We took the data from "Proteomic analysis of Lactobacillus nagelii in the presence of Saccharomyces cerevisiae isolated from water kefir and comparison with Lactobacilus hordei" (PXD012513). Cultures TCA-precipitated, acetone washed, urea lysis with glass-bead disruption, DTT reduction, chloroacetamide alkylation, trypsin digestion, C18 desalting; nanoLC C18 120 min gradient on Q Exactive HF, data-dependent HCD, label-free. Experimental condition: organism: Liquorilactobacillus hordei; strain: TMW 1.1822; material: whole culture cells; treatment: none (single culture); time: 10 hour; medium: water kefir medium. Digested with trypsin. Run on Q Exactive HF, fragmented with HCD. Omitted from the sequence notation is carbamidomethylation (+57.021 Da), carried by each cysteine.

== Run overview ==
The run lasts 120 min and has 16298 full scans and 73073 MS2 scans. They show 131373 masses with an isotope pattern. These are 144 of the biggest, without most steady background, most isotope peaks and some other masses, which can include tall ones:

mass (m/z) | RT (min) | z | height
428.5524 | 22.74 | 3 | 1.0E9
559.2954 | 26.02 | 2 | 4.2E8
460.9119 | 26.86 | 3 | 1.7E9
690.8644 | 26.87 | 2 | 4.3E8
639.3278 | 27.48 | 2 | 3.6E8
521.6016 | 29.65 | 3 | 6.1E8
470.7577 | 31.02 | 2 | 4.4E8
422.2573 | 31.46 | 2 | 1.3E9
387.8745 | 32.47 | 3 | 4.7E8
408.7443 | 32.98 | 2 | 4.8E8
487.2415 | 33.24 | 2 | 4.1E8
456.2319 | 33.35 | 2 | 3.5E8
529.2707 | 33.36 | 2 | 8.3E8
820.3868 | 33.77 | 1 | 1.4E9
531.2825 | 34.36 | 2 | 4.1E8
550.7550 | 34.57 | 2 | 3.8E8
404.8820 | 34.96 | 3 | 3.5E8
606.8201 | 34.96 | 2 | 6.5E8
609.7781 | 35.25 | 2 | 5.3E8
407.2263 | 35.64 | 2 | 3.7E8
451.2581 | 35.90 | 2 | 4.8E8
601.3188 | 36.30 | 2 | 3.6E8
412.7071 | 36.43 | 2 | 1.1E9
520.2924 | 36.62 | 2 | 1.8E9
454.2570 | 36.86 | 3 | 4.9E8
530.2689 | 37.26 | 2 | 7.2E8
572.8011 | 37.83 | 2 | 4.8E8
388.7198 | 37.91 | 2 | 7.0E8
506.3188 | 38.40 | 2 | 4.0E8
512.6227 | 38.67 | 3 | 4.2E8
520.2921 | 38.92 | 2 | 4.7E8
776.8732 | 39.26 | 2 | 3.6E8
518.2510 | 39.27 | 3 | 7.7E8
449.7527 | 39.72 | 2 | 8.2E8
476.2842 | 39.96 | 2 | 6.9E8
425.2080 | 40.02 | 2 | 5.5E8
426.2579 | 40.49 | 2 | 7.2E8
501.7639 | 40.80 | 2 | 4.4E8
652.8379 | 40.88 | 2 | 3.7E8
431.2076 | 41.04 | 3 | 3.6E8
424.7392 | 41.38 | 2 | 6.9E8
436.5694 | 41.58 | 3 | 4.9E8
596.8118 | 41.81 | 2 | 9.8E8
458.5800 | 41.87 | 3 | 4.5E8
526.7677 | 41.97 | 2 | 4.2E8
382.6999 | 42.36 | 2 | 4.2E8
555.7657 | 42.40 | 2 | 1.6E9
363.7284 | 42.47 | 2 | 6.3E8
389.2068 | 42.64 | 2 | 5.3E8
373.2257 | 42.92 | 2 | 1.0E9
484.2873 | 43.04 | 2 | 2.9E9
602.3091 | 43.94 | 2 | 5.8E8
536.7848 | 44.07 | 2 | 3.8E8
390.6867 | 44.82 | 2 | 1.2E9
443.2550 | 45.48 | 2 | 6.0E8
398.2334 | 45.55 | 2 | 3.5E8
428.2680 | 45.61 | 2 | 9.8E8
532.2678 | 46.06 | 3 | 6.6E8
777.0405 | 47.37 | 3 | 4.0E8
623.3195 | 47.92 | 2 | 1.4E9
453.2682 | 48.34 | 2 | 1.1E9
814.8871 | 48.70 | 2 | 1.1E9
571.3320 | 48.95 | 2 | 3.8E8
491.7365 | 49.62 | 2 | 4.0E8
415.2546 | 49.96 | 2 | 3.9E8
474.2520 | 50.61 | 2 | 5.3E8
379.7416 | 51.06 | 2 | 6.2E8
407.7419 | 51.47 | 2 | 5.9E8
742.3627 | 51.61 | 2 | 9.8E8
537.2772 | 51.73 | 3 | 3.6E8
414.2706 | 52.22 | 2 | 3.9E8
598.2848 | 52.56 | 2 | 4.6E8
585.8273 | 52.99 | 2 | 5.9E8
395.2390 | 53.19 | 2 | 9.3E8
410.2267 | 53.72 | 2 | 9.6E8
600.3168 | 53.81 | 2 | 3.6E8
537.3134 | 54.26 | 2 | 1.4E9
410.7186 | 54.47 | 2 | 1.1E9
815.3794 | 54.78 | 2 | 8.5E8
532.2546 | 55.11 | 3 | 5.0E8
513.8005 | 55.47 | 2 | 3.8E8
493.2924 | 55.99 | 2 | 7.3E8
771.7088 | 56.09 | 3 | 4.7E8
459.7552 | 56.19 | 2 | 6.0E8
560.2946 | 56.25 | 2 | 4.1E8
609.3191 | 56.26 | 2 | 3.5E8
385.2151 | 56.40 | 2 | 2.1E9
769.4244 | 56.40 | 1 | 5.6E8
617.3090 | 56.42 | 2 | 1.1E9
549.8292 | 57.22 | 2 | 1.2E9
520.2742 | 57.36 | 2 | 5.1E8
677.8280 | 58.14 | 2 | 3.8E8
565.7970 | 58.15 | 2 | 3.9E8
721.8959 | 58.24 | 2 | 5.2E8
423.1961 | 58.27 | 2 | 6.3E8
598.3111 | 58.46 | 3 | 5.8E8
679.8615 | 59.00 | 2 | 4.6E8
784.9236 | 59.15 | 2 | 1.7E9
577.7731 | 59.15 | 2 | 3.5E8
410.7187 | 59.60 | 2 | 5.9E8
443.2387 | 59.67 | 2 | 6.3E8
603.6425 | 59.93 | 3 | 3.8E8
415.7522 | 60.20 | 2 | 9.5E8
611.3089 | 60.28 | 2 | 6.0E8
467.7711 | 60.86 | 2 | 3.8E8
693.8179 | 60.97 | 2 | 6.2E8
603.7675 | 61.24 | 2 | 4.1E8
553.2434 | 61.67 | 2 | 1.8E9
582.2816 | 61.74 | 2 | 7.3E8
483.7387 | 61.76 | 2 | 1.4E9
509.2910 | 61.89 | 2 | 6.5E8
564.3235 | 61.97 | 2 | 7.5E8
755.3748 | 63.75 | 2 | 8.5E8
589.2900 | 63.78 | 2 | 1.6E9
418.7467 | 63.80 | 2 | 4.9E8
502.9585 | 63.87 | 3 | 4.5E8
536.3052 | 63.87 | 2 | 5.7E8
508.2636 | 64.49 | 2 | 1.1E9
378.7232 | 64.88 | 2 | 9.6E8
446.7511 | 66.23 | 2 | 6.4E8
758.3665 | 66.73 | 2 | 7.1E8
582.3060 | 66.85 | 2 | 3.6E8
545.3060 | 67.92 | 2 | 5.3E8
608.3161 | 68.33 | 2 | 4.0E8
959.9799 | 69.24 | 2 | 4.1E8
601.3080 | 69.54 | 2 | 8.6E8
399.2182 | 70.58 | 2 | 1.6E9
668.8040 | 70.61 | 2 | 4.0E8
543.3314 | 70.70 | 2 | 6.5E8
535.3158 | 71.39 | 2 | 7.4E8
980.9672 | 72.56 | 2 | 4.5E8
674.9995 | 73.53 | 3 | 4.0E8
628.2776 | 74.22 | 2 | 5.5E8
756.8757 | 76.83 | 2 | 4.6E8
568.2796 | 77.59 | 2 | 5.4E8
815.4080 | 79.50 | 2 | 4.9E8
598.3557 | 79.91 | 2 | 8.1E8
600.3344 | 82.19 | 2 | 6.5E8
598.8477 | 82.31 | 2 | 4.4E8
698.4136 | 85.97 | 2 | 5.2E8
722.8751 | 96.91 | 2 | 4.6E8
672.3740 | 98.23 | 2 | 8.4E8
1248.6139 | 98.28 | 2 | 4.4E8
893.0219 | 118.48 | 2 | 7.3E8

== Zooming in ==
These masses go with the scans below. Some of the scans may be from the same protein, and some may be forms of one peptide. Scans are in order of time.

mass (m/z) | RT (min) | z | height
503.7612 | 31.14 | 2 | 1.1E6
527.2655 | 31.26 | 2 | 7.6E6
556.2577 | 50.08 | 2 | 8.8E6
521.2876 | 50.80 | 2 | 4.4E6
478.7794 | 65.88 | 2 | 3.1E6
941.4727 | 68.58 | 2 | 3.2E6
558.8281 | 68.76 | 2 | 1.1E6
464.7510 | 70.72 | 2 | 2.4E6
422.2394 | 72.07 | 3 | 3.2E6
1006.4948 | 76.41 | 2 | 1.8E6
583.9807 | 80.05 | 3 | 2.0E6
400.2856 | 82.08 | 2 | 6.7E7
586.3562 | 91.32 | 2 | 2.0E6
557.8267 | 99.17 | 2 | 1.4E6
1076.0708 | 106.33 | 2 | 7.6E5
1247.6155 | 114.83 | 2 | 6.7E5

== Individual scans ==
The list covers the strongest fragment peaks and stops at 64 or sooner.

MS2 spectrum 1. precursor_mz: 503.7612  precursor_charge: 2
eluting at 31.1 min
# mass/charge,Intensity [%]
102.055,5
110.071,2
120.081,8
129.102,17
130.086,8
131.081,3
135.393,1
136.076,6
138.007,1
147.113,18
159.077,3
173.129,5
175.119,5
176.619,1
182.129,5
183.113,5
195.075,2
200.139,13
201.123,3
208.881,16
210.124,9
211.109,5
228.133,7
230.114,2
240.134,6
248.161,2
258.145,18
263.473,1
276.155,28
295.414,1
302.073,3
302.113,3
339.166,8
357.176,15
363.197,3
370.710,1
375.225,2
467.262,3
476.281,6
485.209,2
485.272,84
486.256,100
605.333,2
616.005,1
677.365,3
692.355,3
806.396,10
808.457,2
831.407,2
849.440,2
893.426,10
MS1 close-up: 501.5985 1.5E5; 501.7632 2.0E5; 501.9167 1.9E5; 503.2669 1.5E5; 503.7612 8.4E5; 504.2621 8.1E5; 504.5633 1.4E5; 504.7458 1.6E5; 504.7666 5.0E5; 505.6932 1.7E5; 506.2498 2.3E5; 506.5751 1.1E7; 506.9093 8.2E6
Candidates:
  LSNSEITSR (90%)
Source protein: Uncharacterized protein (BSQ49_12475, A0A3S6QXV3, Liquorilactobacillus hordei)
Peak assignments: Imm-E (102.055); a2+ (173.129); y1+ (175.119); b2-H2O+ (183.113); b2+ (201.123); y3+ (363.197); y4+ (476.281); y6+ (692.355); y7+ (806.396); y8+ (893.426)

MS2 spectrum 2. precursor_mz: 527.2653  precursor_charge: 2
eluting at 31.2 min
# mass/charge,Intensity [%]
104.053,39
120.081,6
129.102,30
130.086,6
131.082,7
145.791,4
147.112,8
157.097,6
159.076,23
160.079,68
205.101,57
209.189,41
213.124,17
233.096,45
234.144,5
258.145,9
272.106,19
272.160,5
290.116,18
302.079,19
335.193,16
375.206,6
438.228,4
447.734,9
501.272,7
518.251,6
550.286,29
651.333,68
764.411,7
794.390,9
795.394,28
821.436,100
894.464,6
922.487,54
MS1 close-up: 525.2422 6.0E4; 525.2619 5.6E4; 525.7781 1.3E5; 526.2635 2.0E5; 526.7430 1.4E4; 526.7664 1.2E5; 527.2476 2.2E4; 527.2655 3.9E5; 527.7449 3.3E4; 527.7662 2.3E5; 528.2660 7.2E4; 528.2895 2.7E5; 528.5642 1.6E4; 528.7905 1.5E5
Candidates:
  MTGLTSQTSK (99%)
Source protein: Flagellar hook-basal body complex protein FliE (fliE, A0A0A7RLB5, Liquorilactobacillus hordei)
Peak assignments: Imm-M (104.053); y1-H2O+ (129.102); y1-NH3+ (130.086); internal TG-CO (131.082); y1+ (147.112); internal TG (159.076); a2+ (205.101); b2+ (233.096); y2+ (234.144); b3-H2O+ (272.106); internal TGL (272.160); b3+ (290.116); y3+ (335.193); precursor-H2O++ (518.251); y5+ (550.286); y6+ (651.333); y7+ (764.411); y8+ (821.436); y9+ (922.487)

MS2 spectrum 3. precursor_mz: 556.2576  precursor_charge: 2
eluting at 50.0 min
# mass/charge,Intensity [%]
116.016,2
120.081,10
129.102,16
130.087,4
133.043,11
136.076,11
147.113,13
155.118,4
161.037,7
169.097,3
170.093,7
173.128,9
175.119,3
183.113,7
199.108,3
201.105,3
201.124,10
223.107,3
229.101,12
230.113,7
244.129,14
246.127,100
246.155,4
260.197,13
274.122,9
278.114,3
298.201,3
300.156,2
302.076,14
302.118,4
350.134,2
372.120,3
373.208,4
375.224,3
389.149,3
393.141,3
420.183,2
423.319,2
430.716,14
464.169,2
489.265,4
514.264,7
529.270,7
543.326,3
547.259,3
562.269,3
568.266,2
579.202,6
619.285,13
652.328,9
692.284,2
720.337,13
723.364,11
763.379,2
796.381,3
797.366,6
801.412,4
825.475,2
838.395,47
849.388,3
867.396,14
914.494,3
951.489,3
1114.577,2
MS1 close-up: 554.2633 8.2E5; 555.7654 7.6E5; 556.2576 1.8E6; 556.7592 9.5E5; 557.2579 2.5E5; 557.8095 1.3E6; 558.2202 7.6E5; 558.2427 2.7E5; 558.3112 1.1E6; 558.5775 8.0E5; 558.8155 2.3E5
Candidates:
  CIDAYNDIK (99%)
Source protein: Flagellar hook-basal body complex protein FliE (fliE, A0A0A7RLB5, Liquorilactobacillus hordei)
Peak assignments: y1-H2O+ (129.102); y1-NH3+ (130.087); a1+ (133.043); Imm-Y (136.076); y1+ (147.113); a2+ (246.127); y2+ (260.197); b2+ (274.122); internal YN (278.114); internal IDA (300.156); internal DAY (350.134); y3+ (375.224); b3+ (389.149); internal YND (393.141); y4+ (489.265); precursor-H2O++ (547.259); y5+ (652.328); y6+ (723.364); y7+ (838.395); y8+ (951.489)

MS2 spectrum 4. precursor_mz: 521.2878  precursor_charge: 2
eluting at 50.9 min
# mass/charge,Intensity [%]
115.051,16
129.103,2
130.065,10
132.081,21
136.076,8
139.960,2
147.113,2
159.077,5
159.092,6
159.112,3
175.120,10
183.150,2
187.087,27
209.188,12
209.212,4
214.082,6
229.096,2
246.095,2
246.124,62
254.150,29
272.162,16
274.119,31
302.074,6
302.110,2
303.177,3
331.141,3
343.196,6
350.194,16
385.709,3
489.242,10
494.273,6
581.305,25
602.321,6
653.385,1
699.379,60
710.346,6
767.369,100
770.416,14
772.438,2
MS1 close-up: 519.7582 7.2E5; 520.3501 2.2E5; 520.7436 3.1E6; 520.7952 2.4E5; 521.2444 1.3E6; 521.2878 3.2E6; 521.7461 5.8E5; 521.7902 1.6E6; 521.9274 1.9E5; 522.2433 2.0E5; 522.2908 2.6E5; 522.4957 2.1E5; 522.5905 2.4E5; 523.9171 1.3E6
Candidates:
  GTIAPLGEAGR (99%)
Source protein: Uncharacterized protein (BSQ49_12475, A0A3S6QXV3, Liquorilactobacillus hordei)
Peak assignments: b2+ (159.077); y1+ (175.120); b3-H2O+ (254.150); b3+ (272.162); y3+ (303.177); b4+ (343.196); y7++ (350.194); y8++ (385.709); y5+ (489.242); y6+ (602.321); y7+ (699.379); y8+ (770.416)

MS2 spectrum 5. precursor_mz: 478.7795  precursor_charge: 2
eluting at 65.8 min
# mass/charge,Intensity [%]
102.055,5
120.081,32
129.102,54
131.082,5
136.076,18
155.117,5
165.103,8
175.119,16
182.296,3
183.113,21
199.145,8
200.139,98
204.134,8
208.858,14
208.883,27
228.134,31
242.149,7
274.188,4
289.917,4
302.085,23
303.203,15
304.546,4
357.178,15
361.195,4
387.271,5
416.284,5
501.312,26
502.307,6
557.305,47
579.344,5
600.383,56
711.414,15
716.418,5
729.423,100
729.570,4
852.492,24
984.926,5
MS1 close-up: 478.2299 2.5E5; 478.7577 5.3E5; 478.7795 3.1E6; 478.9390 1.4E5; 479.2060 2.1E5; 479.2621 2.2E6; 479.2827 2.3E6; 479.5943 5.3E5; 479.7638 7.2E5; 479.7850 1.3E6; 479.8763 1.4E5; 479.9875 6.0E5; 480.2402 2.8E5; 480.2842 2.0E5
Candidates:
  NLEVNLVR (99%)
Source protein: Uncharacterized protein (BSQ49_12475, A0A3S6QXV3, Liquorilactobacillus hordei)
Peak assignments: Imm-E (102.055); y1+ (175.119); a2+ (200.139); b2+ (228.134); y2+ (274.188); b3+ (357.178); y3+ (387.271); y4+ (501.312); y5+ (600.383); y6-H2O+ (711.414); y6+ (729.423)

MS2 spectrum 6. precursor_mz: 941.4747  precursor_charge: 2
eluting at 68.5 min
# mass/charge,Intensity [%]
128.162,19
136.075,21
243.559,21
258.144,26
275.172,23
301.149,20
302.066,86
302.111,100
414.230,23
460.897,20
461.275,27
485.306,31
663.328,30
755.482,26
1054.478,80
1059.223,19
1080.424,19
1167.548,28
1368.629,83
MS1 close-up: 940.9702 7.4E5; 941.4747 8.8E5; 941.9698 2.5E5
Candidates:
  VGISGVSNLNNYSDSVQK with an M+1 precursor (90%)
Source protein: Flagellar hook-basal body complex protein FliE (fliE, A0A0A7RLB5, Liquorilactobacillus hordei)
Peak assignments: Imm-Y (136.075); y2-NH3+ (258.144); y2+ (275.172); internal VSN (301.149); b5+ (414.230); y4+ (461.275); y6+ (663.328); y9+ (1054.478); y10+ (1167.548); y12+ (1368.629)

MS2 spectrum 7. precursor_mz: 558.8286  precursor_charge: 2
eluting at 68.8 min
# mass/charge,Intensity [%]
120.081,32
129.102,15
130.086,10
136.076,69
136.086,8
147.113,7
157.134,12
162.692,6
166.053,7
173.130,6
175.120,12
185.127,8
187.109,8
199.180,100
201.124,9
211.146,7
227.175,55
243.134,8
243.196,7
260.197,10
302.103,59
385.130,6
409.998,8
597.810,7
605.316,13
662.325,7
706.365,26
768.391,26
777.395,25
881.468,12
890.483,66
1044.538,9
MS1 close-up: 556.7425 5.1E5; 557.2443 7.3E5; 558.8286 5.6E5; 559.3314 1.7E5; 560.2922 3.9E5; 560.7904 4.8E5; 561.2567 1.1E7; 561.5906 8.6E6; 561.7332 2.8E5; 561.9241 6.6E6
Candidates:
  LILATTEDIK (99%)
Source protein: Uncharacterized protein (BSQ49_12475, A0A3S6QXV3, Liquorilactobacillus hordei)
Peak assignments: y1-H2O+ (129.102); y1-NH3+ (130.086); y1+ (147.113); internal LA-CO (157.134); internal LA (185.127); a2+ (199.180); b2+ (227.175); y2+ (260.197); y5+ (605.316); y6+ (706.365); y7+ (777.395); y8+ (890.483)

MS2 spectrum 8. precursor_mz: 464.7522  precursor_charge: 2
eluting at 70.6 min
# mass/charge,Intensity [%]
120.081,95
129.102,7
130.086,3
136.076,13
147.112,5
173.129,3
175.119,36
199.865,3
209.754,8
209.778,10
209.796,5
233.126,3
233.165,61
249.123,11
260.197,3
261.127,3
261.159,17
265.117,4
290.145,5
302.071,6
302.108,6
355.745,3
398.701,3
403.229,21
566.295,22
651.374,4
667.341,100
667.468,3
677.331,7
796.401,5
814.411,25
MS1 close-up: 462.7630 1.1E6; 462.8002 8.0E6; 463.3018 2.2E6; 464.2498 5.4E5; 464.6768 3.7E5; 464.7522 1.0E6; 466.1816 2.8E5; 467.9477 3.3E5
Candidates:
  LFTYLDR with an M+1 precursor (99%)
Source protein: Uncharacterized protein (BSQ49_12475, A0A3S6QXV3, Liquorilactobacillus hordei)
Peak assignments: Imm-F (120.081); Imm-Y (136.076); y1+ (175.119); a2+ (233.165); internal FT (249.123); b2+ (261.159); internal TY (265.117); y2+ (290.145); y6-H2O++ (398.701); y3+ (403.229); y4+ (566.295); y5+ (667.341); y6-H2O+ (796.401); y6+ (814.411)

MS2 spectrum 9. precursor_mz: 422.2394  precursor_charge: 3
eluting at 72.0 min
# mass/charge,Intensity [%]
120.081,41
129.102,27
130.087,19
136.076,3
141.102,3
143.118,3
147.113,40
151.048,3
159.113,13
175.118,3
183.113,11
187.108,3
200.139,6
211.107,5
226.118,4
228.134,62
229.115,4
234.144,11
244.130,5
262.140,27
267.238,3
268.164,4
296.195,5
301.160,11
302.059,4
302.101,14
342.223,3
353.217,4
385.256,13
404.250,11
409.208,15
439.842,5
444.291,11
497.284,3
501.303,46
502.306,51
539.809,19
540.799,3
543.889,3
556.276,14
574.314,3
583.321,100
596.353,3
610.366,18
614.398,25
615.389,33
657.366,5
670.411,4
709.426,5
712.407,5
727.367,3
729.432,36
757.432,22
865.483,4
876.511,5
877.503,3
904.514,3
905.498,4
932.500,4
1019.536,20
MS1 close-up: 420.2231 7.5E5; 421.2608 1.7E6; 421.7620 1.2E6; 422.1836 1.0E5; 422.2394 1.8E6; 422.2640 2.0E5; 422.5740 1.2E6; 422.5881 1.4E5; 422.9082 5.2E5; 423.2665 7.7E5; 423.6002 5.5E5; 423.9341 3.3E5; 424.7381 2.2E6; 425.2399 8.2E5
Candidates:
  VSGRPVLFFDK (99%)
Source protein: Uncharacterized protein (BSQ49_12475, A0A3S6QXV3, Liquorilactobacillus hordei)
Peak assignments: Imm-F (120.081); y1-H2O+ (129.102); y1-NH3+ (130.087); y1+ (147.113); a2+ (159.113); b2+ (187.108); b3-H2O+ (226.118); b3+ (244.130); y2+ (262.140); internal SGR (301.160); y3+ (409.208); b5+ (497.284); y9++ (539.809); y4+ (556.276); y10-H2O++ (574.314); y10++ (583.321); b6+ (596.353); y7+ (865.483)

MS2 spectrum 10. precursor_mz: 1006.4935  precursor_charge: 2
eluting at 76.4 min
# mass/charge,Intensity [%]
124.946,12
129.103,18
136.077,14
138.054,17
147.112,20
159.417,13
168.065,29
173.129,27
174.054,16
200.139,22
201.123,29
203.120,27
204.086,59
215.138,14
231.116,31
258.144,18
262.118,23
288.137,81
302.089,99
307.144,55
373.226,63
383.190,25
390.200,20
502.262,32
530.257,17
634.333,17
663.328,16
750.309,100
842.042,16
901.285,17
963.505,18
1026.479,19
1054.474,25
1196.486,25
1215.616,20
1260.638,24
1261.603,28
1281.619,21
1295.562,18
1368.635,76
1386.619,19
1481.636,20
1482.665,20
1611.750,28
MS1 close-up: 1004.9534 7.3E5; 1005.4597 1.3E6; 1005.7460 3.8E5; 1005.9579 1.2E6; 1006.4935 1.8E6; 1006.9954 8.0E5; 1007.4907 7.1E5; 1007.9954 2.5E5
Candidates:
  MVGISGVSNLNNYSDSVQK (90%)
Source protein: Flagellar hook-basal body complex protein FliE (fliE, A0A0A7RLB5, Liquorilactobacillus hordei)
Peak assignments: y1-H2O+ (129.103); Imm-Y (136.077); y1+ (147.112); a2+ (203.120); b2+ (231.116); y2-NH3+ (258.144); b3+ (288.137); y6+ (663.328); y9+ (1054.474); y11+ (1281.619); y12+ (1368.635); y15+ (1611.750)

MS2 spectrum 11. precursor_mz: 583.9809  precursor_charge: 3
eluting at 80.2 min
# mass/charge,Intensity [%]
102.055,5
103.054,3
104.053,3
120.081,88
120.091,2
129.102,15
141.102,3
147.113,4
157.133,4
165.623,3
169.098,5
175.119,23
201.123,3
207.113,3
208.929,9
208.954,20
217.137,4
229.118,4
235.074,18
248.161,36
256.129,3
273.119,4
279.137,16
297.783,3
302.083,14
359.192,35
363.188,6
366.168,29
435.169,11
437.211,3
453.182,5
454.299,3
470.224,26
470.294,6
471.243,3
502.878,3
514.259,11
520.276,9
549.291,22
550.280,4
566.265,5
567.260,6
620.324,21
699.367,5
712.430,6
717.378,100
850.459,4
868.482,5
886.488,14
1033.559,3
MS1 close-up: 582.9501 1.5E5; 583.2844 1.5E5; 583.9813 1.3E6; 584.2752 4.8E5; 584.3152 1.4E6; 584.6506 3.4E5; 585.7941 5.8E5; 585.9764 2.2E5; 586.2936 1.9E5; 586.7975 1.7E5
Candidates:
  IKDLLESSFPASVDTK (99%)
Source protein: Uncharacterized protein (BSQ49_12475, A0A3S6QXV3, Liquorilactobacillus hordei)
Peak assignments: Imm-E (102.055); Imm-F (120.081); y1-H2O+ (129.102); internal PA-CO (141.102); y1+ (147.113); internal PA (169.098); internal DL-CO (201.123); internal DL (229.118); y2+ (248.161); internal PAS (256.129); y7++ (359.192); y3+ (363.188); internal PASVD (470.224); b4+ (470.294); internal DLLE (471.243); y5+ (549.291); y6+ (620.324); y7-H2O+ (699.367); b6+ (712.430); y7+ (717.378); b8-H2O+ (868.482); b8+ (886.488); b9+ (1033.559)

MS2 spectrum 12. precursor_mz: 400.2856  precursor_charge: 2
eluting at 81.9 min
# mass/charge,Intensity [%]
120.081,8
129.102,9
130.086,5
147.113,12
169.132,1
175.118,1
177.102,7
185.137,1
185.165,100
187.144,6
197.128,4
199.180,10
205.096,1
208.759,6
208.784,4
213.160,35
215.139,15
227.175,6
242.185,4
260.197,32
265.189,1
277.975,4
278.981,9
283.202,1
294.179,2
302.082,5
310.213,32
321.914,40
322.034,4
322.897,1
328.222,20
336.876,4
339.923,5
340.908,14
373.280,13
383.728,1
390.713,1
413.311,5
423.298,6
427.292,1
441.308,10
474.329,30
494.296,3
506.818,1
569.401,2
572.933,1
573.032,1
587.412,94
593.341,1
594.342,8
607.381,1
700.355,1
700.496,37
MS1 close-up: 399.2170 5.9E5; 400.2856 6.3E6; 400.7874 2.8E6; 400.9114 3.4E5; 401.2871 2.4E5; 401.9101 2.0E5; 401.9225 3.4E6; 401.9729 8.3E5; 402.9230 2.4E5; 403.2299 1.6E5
Candidates:
  VLITILK (50%)
  VLLTIIK (50%)
These differ only by I and L, which have the same mass.
Source protein: Uncharacterized protein (BSQ49_12475, A0A3S6QXV3, Liquorilactobacillus hordei)
Peak assignments for the leading candidate: y1-H2O+ (129.102); y1-NH3+ (130.086); y1+ (147.113); a2+ (185.165); internal IT-CO (187.144); internal IT-H2O (197.128); internal LI-CO (199.180); b2+ (213.160); internal IT (215.139); internal LI (227.175); y2-H2O+ (242.185); y2+ (260.197); internal LIT-H2O (310.213); internal LIT (328.222); y3+ (373.280); b4+ (427.292); internal LITI (441.308); y4+ (474.329); y5-H2O+ (569.401); y5+ (587.412); y6+ (700.496)

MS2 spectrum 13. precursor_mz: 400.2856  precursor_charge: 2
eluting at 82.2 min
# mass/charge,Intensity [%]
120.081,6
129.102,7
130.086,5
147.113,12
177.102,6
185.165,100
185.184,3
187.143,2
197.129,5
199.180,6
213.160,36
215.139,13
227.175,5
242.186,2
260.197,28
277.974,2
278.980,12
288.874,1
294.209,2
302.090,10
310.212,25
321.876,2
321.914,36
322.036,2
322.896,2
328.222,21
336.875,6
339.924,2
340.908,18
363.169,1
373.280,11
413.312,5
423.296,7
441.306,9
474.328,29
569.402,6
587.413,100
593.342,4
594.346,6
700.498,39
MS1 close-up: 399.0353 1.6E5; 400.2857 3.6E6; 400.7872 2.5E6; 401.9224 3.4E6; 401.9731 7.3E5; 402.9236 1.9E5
Candidates:
  VLITILK (50%)
  VLLTIIK (50%)
These differ only by I and L, which have the same mass.
Source protein: Uncharacterized protein (BSQ49_12475, A0A3S6QXV3, Liquorilactobacillus hordei)
Peak assignments for the leading candidate: y1-H2O+ (129.102); y1-NH3+ (130.086); y1+ (147.113); a2+ (185.165); internal IT-CO (187.143); internal IT-H2O (197.129); internal LI-CO (199.180); b2+ (213.160); internal IT (215.139); internal LI (227.175); y2-H2O+ (242.186); y2+ (260.197); y5++ (294.209); internal LIT-H2O (310.212); internal LIT (328.222); y3+ (373.280); internal LITI (441.306); y4+ (474.328); y5-H2O+ (569.402); y5+ (587.413); y6+ (700.498)

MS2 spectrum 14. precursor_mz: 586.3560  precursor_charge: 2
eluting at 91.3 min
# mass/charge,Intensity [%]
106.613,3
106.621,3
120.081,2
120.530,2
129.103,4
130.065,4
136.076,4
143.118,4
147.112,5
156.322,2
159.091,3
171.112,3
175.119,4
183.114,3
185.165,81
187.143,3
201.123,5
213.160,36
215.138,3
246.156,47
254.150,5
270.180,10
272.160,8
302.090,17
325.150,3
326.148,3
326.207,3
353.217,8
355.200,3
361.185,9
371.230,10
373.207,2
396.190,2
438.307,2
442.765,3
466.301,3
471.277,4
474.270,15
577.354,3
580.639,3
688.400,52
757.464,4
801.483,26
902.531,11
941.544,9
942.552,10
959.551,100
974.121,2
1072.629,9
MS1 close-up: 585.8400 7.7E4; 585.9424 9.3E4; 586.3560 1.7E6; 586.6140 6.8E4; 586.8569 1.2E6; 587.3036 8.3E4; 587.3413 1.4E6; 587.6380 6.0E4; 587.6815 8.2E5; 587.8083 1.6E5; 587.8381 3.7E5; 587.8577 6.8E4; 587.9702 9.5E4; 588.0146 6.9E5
Candidates:
  VLGTLTILDAR (99%)
Source protein: Uncharacterized protein (BSQ49_12475, A0A3S6QXV3, Liquorilactobacillus hordei)
Peak assignments: internal LG-CO (143.118); internal LG (171.112); y1+ (175.119); a2+ (185.165); internal TL-CO (187.143); b2+ (213.160); internal TL (215.138); y2+ (246.156); internal LGT-H2O (254.150); b3+ (270.180); internal LGT (272.160); b4-H2O+ (353.217); y3+ (361.185); b4+ (371.230); internal GTLT (373.207); y8-H2O++ (442.765); b5-H2O+ (466.301); y9-H2O++ (471.277); y4+ (474.270); precursor-H2O++ (577.354); y6+ (688.400); y7+ (801.483); y8+ (902.531); y9-H2O+ (941.544); y9-H2O+ iso1 (942.552); y9+ (959.551); y10+ (1072.629)

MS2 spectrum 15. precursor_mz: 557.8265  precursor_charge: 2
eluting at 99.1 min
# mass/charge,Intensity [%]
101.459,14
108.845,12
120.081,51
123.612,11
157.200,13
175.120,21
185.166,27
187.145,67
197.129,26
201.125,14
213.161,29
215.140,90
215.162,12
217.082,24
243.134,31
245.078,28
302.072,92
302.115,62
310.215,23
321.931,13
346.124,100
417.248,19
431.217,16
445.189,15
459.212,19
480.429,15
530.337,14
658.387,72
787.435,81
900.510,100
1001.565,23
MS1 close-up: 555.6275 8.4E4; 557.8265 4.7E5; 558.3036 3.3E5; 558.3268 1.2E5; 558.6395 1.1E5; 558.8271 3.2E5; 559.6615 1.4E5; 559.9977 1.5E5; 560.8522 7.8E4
Candidates:
  LTLEQILER (99%)
Source protein: Uncharacterized protein (BSQ49_12475, A0A3S6QXV3, Liquorilactobacillus hordei)
Peak assignments: y1+ (175.120); a2+ (187.145); b2-H2O+ (197.129); b2+ (215.140); internal LE (243.134); b3-H2O+ (310.215); y3+ (417.248); y4+ (530.337); y5+ (658.387); y6+ (787.435); y7+ (900.510); y8+ (1001.565)

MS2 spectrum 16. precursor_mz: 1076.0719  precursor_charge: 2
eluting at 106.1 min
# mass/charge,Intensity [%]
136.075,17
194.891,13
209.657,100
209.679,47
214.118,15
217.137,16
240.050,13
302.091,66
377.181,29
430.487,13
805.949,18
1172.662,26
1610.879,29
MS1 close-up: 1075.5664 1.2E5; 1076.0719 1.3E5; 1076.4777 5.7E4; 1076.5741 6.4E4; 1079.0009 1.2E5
Candidates:
  AAAYYPGNGLPILFSGPTGVGK with an M+1 precursor (60%)
Source protein: Uncharacterized protein (BSQ49_12475, A0A3S6QXV3, Liquorilactobacillus hordei), if the peptide is right
Peak assignments: Imm-Y (136.075); b3+ (214.118); b4+ (377.181); y17++ (805.949); y12+ (1172.662); y17+ (1610.879)

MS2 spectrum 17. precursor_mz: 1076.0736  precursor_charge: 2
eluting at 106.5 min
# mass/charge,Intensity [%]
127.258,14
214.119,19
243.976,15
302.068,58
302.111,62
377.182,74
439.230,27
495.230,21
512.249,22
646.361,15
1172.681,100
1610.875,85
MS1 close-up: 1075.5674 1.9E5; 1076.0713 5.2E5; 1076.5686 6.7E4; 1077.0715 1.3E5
Candidates:
  AAAYYPGNGLPILFSGPTGVGK with an M+1 precursor (60%)
Source protein: Uncharacterized protein (BSQ49_12475, A0A3S6QXV3, Liquorilactobacillus hordei), if the peptide is right
Peak assignments: b3+ (214.119); b4+ (377.182); internal PGNGL (439.230); y12+ (1172.681); y17+ (1610.875)

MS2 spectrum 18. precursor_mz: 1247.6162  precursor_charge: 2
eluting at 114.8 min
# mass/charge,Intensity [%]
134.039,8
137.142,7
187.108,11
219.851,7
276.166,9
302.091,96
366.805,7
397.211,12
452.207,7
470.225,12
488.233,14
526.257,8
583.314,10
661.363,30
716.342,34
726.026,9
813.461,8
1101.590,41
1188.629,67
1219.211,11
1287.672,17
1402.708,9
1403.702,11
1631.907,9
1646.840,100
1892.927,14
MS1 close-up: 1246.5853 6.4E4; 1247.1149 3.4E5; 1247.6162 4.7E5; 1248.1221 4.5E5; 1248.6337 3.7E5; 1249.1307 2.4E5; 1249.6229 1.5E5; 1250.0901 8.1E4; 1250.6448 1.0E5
Candidates:
  SVVDSIDMPFDVSPTEIGNTLTR with an M+1 precursor (99%)
Source protein: Uncharacterized protein (BSQ49_12475, A0A3S6QXV3, Liquorilactobacillus hordei)
Peak assignments: b2+ (187.108); y2+ (276.166); b5-H2O+ (470.225); b5+ (488.233); b6-H2O+ (583.314); y6+ (661.363); b7+ (716.342); y10+ (1101.590); y11+ (1188.629); y12+ (1287.672); y13+ (1402.708); y13+ iso1 (1403.702); y15+ (1646.840); y17+ (1892.927)

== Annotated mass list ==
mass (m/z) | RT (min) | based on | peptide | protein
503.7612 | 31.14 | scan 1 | LSNSEITSR | Uncharacterized protein (A0A3S6QXV3)
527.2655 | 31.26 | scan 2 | MTGLTSQTSK | fliE
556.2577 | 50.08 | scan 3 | CIDAYNDIK | fliE
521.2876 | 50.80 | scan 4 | GTIAPLGEAGR | Uncharacterized protein (A0A3S6QXV3)
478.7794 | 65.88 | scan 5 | NLEVNLVR | Uncharacterized protein (A0A3S6QXV3)
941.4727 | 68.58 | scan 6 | VGISGVSNLNNYSDSVQK with an M+1 precursor | fliE
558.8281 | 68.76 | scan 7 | LILATTEDIK | Uncharacterized protein (A0A3S6QXV3)
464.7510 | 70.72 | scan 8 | LFTYLDR with an M+1 precursor | Uncharacterized protein (A0A3S6QXV3)
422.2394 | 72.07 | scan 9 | VSGRPVLFFDK | Uncharacterized protein (A0A3S6QXV3)
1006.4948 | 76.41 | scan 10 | MVGISGVSNLNNYSDSVQK | fliE
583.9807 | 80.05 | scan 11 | IKDLLESSFPASVDTK | Uncharacterized protein (A0A3S6QXV3)
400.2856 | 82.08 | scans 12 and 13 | VLITILK (I or L uncertain) | Uncharacterized protein (A0A3S6QXV3)
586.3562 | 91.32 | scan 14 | VLGTLTILDAR | Uncharacterized protein (A0A3S6QXV3)
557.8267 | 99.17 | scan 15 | LTLEQILER | Uncharacterized protein (A0A3S6QXV3)
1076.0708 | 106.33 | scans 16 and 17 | AAAYYPGNGLPILFSGPTGVGK with an M+1 precursor (uncertain) | Uncharacterized protein (A0A3S6QXV3), if the peptide is right
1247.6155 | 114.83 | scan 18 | SVVDSIDMPFDVSPTEIGNTLTR with an M+1 precursor | Uncharacterized protein (A0A3S6QXV3)

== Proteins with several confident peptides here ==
- Scans 1, 4, 5, 7, 8, 9, 11, 12, 13, 14, 15 and 18: 11 peptides of Uncharacterized protein (BSQ49_12475, A0A3S6QXV3, Liquorilactobacillus hordei). These scans cover residues 40-50, 209-226, 234-243, 386-401, 562-584, 641-649, 685-700, 769-776 and 783-793 of its 891 residues. Scans 16 and 17 may belong here too.
- Scans 2, 3, 6 and 10: 4 peptides of Flagellar hook-basal body complex protein FliE (fliE, A0A0A7RLB5, Liquorilactobacillus hordei). These scans cover residues 1-29 and 97-105 of its 109 residues.